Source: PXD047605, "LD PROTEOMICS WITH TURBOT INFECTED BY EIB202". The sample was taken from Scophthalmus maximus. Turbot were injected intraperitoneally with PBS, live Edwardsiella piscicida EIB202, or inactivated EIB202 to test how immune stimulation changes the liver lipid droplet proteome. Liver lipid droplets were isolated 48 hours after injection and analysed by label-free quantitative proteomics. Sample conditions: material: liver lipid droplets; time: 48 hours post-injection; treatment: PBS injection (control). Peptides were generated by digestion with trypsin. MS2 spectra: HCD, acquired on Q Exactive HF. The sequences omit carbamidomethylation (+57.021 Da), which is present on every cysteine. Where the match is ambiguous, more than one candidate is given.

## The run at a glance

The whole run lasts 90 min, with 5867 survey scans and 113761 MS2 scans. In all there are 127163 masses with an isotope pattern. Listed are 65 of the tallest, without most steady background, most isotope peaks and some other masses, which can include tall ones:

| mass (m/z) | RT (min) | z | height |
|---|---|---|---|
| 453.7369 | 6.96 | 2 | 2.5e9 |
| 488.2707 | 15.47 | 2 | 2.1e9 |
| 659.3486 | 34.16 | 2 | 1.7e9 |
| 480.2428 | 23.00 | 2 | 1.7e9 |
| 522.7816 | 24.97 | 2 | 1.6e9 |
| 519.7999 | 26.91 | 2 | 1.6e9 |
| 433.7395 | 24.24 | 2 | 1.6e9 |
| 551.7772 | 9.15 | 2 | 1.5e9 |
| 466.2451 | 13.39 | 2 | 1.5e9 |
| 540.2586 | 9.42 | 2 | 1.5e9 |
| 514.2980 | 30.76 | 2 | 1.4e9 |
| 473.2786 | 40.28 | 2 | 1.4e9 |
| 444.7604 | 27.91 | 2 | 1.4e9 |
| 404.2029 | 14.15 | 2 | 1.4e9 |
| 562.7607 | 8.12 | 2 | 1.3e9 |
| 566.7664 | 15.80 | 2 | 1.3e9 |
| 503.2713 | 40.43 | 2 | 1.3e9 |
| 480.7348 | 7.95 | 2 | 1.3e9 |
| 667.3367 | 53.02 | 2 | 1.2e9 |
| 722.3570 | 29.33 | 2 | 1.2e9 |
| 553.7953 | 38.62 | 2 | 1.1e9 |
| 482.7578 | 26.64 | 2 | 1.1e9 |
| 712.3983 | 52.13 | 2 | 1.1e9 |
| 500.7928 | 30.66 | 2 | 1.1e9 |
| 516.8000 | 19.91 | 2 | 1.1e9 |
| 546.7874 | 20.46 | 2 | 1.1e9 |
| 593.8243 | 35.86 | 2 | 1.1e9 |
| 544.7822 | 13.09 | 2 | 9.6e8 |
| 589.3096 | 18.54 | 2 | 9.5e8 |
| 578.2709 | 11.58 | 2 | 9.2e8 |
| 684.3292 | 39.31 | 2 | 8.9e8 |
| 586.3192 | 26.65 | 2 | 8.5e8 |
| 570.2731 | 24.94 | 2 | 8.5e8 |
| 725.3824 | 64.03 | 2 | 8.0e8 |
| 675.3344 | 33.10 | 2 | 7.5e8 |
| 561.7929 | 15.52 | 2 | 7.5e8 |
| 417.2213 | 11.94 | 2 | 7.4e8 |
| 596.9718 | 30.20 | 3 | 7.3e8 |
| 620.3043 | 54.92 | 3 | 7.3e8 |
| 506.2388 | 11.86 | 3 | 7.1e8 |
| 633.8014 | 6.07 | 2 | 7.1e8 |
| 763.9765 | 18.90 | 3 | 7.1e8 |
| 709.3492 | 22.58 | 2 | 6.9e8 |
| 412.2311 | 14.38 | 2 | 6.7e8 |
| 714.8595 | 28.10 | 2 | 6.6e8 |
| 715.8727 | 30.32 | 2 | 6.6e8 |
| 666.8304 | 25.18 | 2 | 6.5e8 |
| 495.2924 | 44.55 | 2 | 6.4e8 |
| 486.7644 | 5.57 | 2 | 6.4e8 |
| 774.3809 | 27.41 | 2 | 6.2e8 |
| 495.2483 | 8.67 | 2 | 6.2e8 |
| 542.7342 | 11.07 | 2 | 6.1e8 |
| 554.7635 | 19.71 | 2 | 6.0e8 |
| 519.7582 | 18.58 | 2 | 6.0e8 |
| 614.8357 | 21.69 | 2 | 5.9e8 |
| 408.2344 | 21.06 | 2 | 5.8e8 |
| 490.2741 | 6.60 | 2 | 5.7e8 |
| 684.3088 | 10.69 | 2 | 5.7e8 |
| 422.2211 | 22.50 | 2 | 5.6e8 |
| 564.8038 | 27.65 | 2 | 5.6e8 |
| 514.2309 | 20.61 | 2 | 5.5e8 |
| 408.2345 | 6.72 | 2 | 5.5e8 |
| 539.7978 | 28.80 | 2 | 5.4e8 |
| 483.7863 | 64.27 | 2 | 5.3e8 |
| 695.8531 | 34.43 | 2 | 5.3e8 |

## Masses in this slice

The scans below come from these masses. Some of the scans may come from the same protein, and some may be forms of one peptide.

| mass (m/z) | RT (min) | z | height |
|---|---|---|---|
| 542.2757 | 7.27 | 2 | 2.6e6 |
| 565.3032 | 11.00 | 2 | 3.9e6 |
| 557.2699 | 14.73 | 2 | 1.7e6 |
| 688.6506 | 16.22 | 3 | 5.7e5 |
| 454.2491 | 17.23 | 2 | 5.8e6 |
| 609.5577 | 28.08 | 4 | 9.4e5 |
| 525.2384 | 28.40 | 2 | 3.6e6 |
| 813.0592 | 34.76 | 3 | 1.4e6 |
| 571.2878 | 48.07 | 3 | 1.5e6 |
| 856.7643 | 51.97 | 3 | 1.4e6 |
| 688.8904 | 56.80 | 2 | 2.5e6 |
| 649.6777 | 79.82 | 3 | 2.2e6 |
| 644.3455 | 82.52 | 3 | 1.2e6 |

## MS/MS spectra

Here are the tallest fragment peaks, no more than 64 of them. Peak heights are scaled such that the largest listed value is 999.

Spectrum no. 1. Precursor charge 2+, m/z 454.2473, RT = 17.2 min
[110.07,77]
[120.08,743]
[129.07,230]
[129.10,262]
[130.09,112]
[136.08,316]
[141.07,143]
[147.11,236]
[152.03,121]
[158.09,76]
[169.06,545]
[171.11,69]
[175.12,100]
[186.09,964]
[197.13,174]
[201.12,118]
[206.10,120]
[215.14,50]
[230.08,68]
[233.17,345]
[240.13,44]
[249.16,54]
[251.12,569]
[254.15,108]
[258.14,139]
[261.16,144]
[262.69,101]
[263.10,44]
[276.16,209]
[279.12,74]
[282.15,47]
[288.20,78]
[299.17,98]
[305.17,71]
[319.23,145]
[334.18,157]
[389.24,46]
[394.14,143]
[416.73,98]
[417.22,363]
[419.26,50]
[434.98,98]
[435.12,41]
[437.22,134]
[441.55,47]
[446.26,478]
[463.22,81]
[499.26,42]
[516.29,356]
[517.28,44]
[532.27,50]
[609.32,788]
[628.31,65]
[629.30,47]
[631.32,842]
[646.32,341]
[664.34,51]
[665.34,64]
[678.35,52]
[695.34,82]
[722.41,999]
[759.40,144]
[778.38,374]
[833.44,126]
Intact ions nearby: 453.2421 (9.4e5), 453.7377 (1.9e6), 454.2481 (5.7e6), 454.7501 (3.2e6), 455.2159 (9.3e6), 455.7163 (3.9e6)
Peaks accounted for:
* 147.11 = y1
* 276.16 = y2
* 389.24 = y3
* 446.26 = y4
* 609.32 = y5
* 305.17 = y5(2+)
* 722.41 = y6
* 186.09 = b2
* 299.17 = b3
* 129.10 = y1-H2O
* 130.09 = y1-NH3
* 258.14 = y2-H2O
* 833.44 = y7-NH3
* 416.73 = y7-H2O(2+)
* 417.22 = y7-NH3(2+)
* 169.06 = b2-NH3
* 282.15 = b3-NH3
* 158.09 = a2
* 171.11 = int GL
* 334.18 = int LYG
* 463.22 = int YGLE
* 136.08 = Imm-Y
Candidates: {"GQLYGLEK": "confident"}
Likely interfering peptide: MFDVGGQR/2 at m/z 455.22, with y1 175.12, b2 279.12, b3 394.14, y5 516.29, y6 631.32, y7 778.38

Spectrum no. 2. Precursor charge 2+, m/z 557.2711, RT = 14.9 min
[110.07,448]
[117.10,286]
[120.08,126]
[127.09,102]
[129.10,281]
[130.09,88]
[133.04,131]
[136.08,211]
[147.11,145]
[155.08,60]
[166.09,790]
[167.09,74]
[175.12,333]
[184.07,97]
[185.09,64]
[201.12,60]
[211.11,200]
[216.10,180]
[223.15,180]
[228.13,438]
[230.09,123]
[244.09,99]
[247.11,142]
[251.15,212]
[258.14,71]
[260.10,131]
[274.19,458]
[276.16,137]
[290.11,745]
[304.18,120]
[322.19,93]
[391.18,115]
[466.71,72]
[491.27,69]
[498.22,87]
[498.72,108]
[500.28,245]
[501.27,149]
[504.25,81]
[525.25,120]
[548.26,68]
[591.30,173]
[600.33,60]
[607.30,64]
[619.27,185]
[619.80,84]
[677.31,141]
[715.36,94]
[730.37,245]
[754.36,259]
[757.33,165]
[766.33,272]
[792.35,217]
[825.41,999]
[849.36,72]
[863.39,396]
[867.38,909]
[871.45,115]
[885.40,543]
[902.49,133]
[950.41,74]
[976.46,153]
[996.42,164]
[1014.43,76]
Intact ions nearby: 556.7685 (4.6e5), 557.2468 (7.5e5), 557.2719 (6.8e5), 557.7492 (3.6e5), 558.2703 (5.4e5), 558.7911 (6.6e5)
Peaks accounted for:
* 147.11 = y1
* 276.16 = y2
* 391.18 = y3
* 591.30 = y5
* 754.36 = y6
* 885.40 = y7
* 228.13 = b2
* 129.10 = y1-H2O
* 130.09 = y1-NH3
* 258.14 = y2-H2O
* 211.11 = b2-NH3
* 548.26 = parent-NH3(2+)
* 136.08 = Imm-Y
Candidates: {"VQMYTVDEK with an M+1 precursor": "confident"}

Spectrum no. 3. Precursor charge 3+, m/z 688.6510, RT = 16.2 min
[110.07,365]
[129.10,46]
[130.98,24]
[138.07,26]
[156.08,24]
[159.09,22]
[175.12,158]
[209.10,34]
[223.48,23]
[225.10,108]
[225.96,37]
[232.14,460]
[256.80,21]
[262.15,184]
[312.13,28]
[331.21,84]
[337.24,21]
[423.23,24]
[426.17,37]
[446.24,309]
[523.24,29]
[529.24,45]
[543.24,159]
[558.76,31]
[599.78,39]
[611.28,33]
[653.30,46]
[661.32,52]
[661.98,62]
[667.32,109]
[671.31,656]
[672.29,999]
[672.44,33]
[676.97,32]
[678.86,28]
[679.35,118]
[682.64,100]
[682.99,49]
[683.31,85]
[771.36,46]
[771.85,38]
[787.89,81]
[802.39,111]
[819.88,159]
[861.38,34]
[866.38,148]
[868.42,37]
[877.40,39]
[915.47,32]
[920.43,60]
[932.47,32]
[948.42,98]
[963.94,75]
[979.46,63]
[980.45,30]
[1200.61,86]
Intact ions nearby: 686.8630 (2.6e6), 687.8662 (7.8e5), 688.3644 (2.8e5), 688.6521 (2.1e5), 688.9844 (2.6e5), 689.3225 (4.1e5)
Peaks accounted for:
* 175.12 = y1
* 262.15 = y2
* 866.38 = y7
* 979.46 = y8
* 558.76 = y9(2+)
* 771.36 = y13(2+)
* 819.88 = y14(2+)
* 920.43 = y16(2+)
* 963.94 = y17(2+)
* 225.10 = b2
* 312.13 = b3
* 426.17 = b4
* 948.42 = b9
* 543.24 = b10(2+)
* 599.78 = b11(2+)
* 802.39 = y7-CH4SO
* 915.47 = y8-CH4SO
* 787.89 = y14-CH4SO(2+)
* 682.64 = parent-H2O(3+)
* 110.07 = Imm-H
* 159.09 = Imm-W
Candidates: {"HSSNPPQEAHIGWVM(ox)DSR": "confident"}

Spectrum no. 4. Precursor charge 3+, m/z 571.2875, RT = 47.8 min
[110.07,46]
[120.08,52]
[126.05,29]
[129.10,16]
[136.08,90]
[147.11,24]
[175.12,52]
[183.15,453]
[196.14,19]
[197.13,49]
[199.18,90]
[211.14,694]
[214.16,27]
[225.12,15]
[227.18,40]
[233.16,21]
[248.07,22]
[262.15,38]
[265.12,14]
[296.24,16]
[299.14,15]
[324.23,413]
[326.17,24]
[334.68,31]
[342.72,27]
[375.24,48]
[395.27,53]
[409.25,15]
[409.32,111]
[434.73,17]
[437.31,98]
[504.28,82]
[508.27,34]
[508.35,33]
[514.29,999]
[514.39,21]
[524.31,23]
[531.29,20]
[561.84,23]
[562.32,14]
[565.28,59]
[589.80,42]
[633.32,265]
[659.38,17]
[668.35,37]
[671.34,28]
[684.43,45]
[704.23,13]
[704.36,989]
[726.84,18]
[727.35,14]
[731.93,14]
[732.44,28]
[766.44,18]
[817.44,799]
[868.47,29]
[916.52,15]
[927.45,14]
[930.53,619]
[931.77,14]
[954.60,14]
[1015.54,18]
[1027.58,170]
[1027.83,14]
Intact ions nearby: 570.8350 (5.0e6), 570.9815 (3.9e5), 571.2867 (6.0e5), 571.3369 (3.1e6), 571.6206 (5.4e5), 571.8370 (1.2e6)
Peaks accounted for:
* 175.12 = y1
* 531.29 = y4
* 668.35 = y5
* 334.68 = y5(2+)
* 868.47 = y7
* 434.73 = y7(2+)
* 1015.54 = y8
* 508.27 = y8(2+)
* 589.80 = y9(2+)
* 671.34 = y10(2+)
* 225.12 = b2-NH3
* 214.16 = a2
* 565.28 = parent-H2O(3+)
* 110.07 = Imm-H
* 120.08 = Imm-F
* 136.08 = Imm-Y
Candidates: {"QIEYYFSLHNLER": "fairly confident"}

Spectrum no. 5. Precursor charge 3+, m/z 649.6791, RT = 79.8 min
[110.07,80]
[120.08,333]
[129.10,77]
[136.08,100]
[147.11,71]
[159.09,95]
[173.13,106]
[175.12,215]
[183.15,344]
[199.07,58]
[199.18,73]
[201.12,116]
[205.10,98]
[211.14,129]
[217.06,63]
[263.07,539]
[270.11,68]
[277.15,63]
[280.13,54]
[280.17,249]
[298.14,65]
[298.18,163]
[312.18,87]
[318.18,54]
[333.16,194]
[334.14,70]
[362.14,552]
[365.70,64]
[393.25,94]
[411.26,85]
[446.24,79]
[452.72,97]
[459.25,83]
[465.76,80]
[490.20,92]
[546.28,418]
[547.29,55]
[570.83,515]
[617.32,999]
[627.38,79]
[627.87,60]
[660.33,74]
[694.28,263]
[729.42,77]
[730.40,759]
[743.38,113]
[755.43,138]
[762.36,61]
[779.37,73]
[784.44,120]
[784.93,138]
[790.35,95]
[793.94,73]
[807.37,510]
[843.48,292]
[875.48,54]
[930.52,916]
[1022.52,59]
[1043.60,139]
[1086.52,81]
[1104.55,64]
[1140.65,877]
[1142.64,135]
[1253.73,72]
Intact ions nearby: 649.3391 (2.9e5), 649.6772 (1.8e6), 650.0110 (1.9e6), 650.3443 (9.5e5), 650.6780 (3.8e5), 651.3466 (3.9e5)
Peaks accounted for:
* 175.12 = y1
* 312.18 = y2
* 459.25 = y3
* 546.28 = y4
* 617.32 = y5
* 730.40 = y6
* 365.70 = y6(2+)
* 843.48 = y7
* 930.52 = y8
* 465.76 = y8(2+)
* 1043.60 = y9
* 1140.65 = y10
* 570.83 = y10(2+)
* 1253.73 = y11
* 627.38 = y11(2+)
* 729.42 = y13(2+)
* 263.07 = b2
* 362.14 = b3
* 490.20 = b4
* 694.28 = b6
* 807.37 = b7
* 784.44 = y14-H2O(2+)
* 784.93 = y14-NH3(2+)
* 199.07 = b2-CH4SO
* 298.14 = b3-CH4SO
* 743.38 = b7-CH4SO
* 790.35 = b7-NH3
* 1086.52 = b10-H2O
* 334.14 = a3
* 779.37 = a7
* 173.13 = int IS-CO
* 183.15 = int LP-CO
* 201.12 = int IS
* 205.10 = int GF
* 211.14 = int LP
* 280.17 = int PIS-H2O
* 298.18 = int PIS
* 318.18 = int GFL
* 333.16 = int QGF
* 411.26 = int LPIS
* 446.24 = int QGFL
* 110.07 = Imm-H
* 120.08 = Imm-F
Candidates: {"M(ox)DVQGFLPISLIASFHR": "confident"}

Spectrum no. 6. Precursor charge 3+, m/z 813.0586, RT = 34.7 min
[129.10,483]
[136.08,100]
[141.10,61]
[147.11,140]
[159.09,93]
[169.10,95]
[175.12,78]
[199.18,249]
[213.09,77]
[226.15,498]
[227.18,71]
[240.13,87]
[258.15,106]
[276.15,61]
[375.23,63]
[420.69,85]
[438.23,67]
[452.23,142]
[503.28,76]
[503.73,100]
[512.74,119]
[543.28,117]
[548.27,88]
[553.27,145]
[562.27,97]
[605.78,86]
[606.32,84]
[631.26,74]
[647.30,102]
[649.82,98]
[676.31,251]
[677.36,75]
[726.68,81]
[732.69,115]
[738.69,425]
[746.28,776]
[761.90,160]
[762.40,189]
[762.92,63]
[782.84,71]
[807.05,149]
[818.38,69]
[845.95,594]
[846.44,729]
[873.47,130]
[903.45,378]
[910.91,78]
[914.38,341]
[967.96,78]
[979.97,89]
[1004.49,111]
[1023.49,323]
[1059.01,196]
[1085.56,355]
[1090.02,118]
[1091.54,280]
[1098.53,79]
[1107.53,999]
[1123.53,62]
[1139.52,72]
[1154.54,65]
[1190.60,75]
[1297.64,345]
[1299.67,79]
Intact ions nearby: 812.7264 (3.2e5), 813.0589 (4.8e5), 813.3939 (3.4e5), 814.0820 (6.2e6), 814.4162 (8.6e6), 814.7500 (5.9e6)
Peaks accounted for:
* 147.11 = y1
* 276.15 = y2
* 375.23 = y3
* 503.28 = y4
* 873.47 = y7
* 1085.56 = y9
* 543.28 = y9(2+)
* 1297.64 = y11
* 761.90 = y13(2+)
* 845.95 = y15(2+)
* 903.45 = y16(2+)
* 1090.02 = y19(2+)
* 1154.54 = y20(2+)
* 258.15 = b2
* 631.26 = b5
* 746.28 = b6
* 914.38 = b8
* 1139.52 = b10
* 676.31 = b12(2+)
* 910.91 = b16(2+)
* 129.10 = y1-H2O
* 240.13 = b2-H2O
* 807.05 = parent-NH3(3+)
* 438.23 = int PKPD
* 606.32 = int PAPKPD
* 159.09 = Imm-W
* 762.40 = y13(2+) iso1
* 846.44 = y15(2+) iso1
Candidates: {"KEEDEDPAPKPDPDAWIQVEK with an M+1 precursor": "confident"}

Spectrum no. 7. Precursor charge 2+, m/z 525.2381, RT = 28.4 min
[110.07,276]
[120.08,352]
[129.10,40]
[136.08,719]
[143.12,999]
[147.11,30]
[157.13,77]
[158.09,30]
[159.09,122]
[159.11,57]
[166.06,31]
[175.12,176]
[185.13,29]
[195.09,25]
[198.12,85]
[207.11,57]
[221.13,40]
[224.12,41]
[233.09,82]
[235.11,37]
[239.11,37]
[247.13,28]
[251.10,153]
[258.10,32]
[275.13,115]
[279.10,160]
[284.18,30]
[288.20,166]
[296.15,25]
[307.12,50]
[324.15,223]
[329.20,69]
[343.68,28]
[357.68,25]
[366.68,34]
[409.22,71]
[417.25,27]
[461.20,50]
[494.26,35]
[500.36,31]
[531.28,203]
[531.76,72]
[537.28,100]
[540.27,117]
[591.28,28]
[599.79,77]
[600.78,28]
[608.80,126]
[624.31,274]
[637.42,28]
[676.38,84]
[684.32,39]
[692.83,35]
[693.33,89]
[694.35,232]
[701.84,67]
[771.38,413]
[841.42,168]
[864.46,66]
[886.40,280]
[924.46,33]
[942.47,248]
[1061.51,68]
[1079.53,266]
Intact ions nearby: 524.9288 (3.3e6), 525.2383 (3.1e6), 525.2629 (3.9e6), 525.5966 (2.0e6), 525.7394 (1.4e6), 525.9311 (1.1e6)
Peaks accounted for:
* 175.12 = y1
* 409.22 = y3
* 537.28 = y4
* 624.31 = y5
* 771.38 = y6
* 886.40 = y7
* 279.10 = b2
* 158.09 = y1-NH3
* 251.10 = a2
* 120.08 = Imm-F
* 136.08 = Imm-Y
Candidates: {"YDFSQSFR": "confident"}

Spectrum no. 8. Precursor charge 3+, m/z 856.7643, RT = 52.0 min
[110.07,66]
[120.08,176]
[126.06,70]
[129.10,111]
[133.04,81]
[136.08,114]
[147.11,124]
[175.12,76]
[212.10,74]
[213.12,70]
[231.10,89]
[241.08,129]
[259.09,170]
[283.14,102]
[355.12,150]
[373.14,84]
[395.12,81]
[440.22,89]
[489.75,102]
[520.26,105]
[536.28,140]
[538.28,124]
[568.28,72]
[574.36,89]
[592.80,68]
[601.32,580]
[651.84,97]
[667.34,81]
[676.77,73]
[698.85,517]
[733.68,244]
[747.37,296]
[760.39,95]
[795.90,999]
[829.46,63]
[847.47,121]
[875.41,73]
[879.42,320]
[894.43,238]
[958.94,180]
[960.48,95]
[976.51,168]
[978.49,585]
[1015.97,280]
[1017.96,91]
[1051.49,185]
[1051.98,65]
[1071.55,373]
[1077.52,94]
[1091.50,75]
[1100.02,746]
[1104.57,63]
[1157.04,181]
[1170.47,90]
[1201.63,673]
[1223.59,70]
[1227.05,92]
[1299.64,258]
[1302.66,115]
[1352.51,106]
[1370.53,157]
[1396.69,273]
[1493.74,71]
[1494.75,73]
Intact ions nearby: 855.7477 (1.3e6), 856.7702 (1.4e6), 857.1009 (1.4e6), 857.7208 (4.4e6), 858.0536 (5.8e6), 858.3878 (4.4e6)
Peaks accounted for:
* 175.12 = y1
* 760.39 = y7
* 1071.55 = y10
* 536.28 = y10(2+)
* 1299.64 = y12
* 1396.69 = y13
* 698.85 = y13(2+)
* 1493.74 = y14
* 747.37 = y14(2+)
* 795.90 = y15(2+)
* 879.42 = b8
* 978.49 = b9
* 960.48 = b9-H2O
* 520.26 = int PPPPM
* 568.28 = int PNQEV
* 1494.75 = y14 iso1
Candidates: {"VPVDPNQEVPPPPMPVDNAAELSR": "fairly confident"}

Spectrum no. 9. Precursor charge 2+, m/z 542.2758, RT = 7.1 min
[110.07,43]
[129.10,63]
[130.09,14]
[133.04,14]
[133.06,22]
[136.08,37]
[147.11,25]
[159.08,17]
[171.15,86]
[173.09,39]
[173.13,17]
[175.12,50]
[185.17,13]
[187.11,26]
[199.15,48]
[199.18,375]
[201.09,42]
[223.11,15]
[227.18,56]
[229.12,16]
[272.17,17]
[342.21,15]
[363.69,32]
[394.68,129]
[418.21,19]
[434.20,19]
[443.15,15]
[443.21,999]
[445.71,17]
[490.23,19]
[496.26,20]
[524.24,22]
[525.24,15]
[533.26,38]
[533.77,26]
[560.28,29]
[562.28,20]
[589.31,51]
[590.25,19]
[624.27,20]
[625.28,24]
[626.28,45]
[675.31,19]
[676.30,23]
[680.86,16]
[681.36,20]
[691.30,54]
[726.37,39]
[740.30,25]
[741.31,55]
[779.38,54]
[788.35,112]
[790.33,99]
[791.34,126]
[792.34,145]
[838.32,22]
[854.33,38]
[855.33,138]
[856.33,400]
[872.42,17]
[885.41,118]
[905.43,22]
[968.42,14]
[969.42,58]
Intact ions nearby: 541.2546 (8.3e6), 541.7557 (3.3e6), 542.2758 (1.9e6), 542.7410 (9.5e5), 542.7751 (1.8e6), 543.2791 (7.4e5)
Peaks accounted for:
* 175.12 = y1
* 418.21 = y4
* 590.25 = y6
* 691.30 = y7
* 788.35 = y8
* 394.68 = y8(2+)
* 885.41 = y9
* 443.21 = y9(2+)
* 199.15 = b2
* 434.20 = y9-H2O(2+)
* 171.15 = a2
* 533.77 = parent-NH3(2+)
Candidates: {"VVPPTGDEGGR": "confident"}

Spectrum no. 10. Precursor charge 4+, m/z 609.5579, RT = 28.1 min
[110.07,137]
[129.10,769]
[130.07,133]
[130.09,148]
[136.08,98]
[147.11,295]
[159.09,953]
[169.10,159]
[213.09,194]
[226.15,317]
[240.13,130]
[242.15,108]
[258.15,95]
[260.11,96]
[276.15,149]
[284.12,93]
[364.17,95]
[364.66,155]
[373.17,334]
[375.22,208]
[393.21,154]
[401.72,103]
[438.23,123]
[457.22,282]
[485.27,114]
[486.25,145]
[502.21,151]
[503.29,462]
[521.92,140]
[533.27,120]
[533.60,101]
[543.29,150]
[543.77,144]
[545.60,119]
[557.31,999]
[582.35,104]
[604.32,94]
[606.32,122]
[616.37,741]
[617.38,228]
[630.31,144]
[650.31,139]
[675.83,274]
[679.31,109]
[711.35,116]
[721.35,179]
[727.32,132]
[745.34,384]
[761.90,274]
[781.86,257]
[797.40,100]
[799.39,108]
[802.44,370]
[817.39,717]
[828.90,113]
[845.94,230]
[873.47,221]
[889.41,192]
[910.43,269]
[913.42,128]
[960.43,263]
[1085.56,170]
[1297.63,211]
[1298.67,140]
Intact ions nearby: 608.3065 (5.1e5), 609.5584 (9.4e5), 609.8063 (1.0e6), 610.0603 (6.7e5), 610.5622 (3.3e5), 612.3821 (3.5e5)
Peaks accounted for:
* 147.11 = y1
* 276.15 = y2
* 375.22 = y3
* 503.29 = y4
* 616.37 = y5
* 802.44 = y6
* 401.72 = y6(2+)
* 873.47 = y7
* 1085.56 = y9
* 543.29 = y9(2+)
* 1297.63 = y11
* 761.90 = y13(2+)
* 845.94 = y15(2+)
* 258.15 = b2
* 502.21 = b4
* 630.31 = b5
* 745.34 = b6
* 373.17 = b6(2+)
* 913.42 = b8
* 457.22 = b8(2+)
* 675.83 = b12(2+)
* 781.86 = b14(2+)
* 817.39 = b15(2+)
* 910.43 = b16(2+)
* 129.10 = y1-H2O
* 130.09 = y1-NH3
* 485.27 = y4-H2O
* 486.25 = y4-NH3
* 393.21 = y6-NH3(2+)
* 240.13 = b2-H2O
* 727.32 = b6-H2O
* 364.17 = b6-H2O(2+)
* 364.66 = b6-NH3(2+)
* 169.10 = int PA
* 213.09 = int DP
* 226.15 = int PK
* 242.15 = int IQ
* 284.12 = int DPA
* 438.23 = int PKPD
* 606.32 = int PAPKPD
* 650.31 = int PKPDPD
* 711.35 = int PDAWIQ
* 159.09 = Imm-W
Candidates: {"KEEDKDPAPKPDPDAWIQVEK": "confident"}

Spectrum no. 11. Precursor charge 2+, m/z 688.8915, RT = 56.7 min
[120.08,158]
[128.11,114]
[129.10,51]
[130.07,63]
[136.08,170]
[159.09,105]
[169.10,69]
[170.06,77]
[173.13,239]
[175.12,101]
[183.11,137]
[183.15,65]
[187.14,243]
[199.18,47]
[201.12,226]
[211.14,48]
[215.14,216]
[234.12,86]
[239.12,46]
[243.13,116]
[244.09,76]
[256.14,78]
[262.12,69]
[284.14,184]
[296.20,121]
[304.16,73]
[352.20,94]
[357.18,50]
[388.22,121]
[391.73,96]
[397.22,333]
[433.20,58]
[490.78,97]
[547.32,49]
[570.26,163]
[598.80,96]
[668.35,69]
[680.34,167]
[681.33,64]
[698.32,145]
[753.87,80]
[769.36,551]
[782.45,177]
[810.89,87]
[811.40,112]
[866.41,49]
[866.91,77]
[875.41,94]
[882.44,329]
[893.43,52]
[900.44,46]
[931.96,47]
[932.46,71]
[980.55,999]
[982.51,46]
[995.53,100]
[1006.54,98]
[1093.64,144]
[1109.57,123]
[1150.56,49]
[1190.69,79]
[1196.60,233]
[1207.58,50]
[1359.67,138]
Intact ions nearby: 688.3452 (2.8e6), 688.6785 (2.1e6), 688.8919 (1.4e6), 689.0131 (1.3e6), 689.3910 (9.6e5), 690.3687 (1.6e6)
Peaks accounted for:
* 175.12 = y1
* 782.45 = y8
* 391.73 = y8(2+)
* 980.55 = y10
* 490.78 = y10(2+)
* 1093.64 = y11
* 547.32 = y11(2+)
* 1190.69 = y12
* 284.14 = b2
* 397.22 = b3
* 256.14 = a2
* 159.09 = Imm-W
Candidates: {"WPIPTPAVVGSPR": "fairly confident"}
Likely interfering peptide: VTLENFYSNLIAQHEER/3 at m/z 688.34, with b2 201.12, y2 304.16, y3 433.20, y4 570.26, y5 698.32, y6 769.36, y7 882.44, y8 995.53, y9 1109.57, y10 1196.60, y11 1359.67

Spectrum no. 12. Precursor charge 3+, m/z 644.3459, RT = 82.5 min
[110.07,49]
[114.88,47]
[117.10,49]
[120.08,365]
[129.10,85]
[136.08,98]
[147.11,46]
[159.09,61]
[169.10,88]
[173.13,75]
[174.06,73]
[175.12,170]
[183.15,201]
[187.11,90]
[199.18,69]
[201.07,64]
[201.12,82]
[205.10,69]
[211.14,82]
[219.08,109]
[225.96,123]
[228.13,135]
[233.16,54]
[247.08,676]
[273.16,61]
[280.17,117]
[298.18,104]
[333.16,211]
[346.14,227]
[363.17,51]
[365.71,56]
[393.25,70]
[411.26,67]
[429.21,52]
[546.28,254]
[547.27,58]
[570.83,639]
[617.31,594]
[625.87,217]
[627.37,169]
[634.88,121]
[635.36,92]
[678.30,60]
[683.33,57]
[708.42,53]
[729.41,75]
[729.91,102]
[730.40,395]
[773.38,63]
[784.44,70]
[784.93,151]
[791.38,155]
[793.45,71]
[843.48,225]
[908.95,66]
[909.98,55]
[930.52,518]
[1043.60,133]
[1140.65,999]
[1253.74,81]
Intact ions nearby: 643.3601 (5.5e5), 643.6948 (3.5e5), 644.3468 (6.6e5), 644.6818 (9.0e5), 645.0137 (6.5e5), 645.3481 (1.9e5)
Against scan 5, the neutral mass is about 16.00 Da lighter. Shared peaks include scan 5's y7, y8, y9, y10, y10(2+), y11, y11(2+) and y13(2+). Shifted by that mass: that scan's b2 to 247.08, b3 to 346.14, b6 to 678.30, b7 to 791.38.
Peaks accounted for:
* 175.12 = y1
* 546.28 = y4
* 617.31 = y5
* 730.40 = y6
* 843.48 = y7
* 930.52 = y8
* 1043.60 = y9
* 1140.65 = y10
* 570.83 = y10(2+)
* 1253.74 = y11
* 627.37 = y11(2+)
* 729.41 = y13(2+)
* 793.45 = y14(2+)
* 247.08 = b2
* 346.14 = b3
* 678.30 = b6
* 791.38 = b7
* 784.44 = y14-H2O(2+)
* 784.93 = y14-NH3(2+)
* 219.08 = a2
* 173.13 = int IS-CO
* 183.15 = int LP-CO
* 201.12 = int IS
* 205.10 = int GF
* 211.14 = int LP
* 228.13 = int VQ
* 280.17 = int PIS-H2O
* 298.18 = int PIS
* 333.16 = int QGF
* 411.26 = int LPIS
* 110.07 = Imm-H
* 120.08 = Imm-F
* 729.91 = y13(2+) iso1
Candidates: {"MDVQGFLPISLIASFHR": "confident"}

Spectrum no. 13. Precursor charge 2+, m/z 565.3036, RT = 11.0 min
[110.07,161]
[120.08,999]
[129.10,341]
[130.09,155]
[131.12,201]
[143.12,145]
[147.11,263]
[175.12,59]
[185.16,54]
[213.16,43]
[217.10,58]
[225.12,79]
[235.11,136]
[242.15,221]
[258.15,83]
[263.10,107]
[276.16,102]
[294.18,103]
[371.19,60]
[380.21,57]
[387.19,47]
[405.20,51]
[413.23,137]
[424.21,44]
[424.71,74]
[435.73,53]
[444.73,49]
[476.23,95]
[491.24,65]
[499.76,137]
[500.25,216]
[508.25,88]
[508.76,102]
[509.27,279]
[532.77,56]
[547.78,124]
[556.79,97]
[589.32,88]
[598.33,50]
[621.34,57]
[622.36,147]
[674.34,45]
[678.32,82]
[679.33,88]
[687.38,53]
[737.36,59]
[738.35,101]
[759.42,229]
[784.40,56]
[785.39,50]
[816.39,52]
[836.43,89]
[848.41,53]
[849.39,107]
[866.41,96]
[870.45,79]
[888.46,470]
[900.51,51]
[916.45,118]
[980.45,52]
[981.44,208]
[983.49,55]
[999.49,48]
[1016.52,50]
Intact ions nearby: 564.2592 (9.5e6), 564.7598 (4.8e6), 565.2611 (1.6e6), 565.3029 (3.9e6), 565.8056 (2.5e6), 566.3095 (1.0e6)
Peaks accounted for:
* 147.11 = y1
* 294.18 = y2
* 509.27 = y4
* 622.36 = y5
* 759.42 = y6
* 380.21 = y6(2+)
* 888.46 = y7
* 444.73 = y7(2+)
* 1016.52 = y8
* 508.76 = y8(2+)
* 242.15 = b2
* 371.19 = b3
* 508.25 = b4
* 621.34 = b5
* 836.43 = b7
* 983.49 = b8
* 129.10 = y1-H2O
* 130.09 = y1-NH3
* 870.45 = y7-H2O
* 435.73 = y7-H2O(2+)
* 999.49 = y8-NH3
* 499.76 = y8-H2O(2+)
* 500.25 = y8-NH3(2+)
* 225.12 = b2-NH3
* 556.79 = parent-NH3(2+)
* 110.07 = Imm-H
* 120.08 = Imm-F
Candidates: {"LQEHLSQFK": "confident"}

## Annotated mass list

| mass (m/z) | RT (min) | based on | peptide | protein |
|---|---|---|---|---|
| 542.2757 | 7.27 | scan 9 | VVPPTGDEGGR | larp1b |
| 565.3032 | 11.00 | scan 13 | LQEHLSQFK | larp1b |
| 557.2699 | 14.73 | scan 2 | VQMYTVDEK with an M+1 precursor | larp1b |
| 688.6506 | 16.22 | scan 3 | HSSNPPQEAHIGWVM(ox)DSR | larp1b |
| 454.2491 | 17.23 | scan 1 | GQLYGLEK | larp1b |
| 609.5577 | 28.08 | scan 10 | KEEDKDPAPKPDPDAWIQVEK | larp1b |
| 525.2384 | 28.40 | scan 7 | YDFSQSFR | larp1b |
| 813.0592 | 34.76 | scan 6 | KEEDEDPAPKPDPDAWIQVEK with an M+1 precursor | a variant or close relative of larp1b |
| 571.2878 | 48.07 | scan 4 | QIEYYFSLHNLER | larp1b |
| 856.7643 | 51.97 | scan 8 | VPVDPNQEVPPPPMPVDNAAELSR | larp1b |
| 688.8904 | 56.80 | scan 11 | WPIPTPAVVGSPR | larp1b |
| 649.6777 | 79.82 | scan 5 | M(ox)DVQGFLPISLIASFHR | larp1b |
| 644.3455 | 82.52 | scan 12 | MDVQGFLPISLIASFHR | larp1b |

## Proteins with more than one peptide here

- Scans 1, 2, 3, 4, 5, 6, 7, 8, 9, 10, 11, 12 and 13: 12 peptides of La ribonucleoprotein 1B (larp1b, A0A8D3A017) or of its close relatives.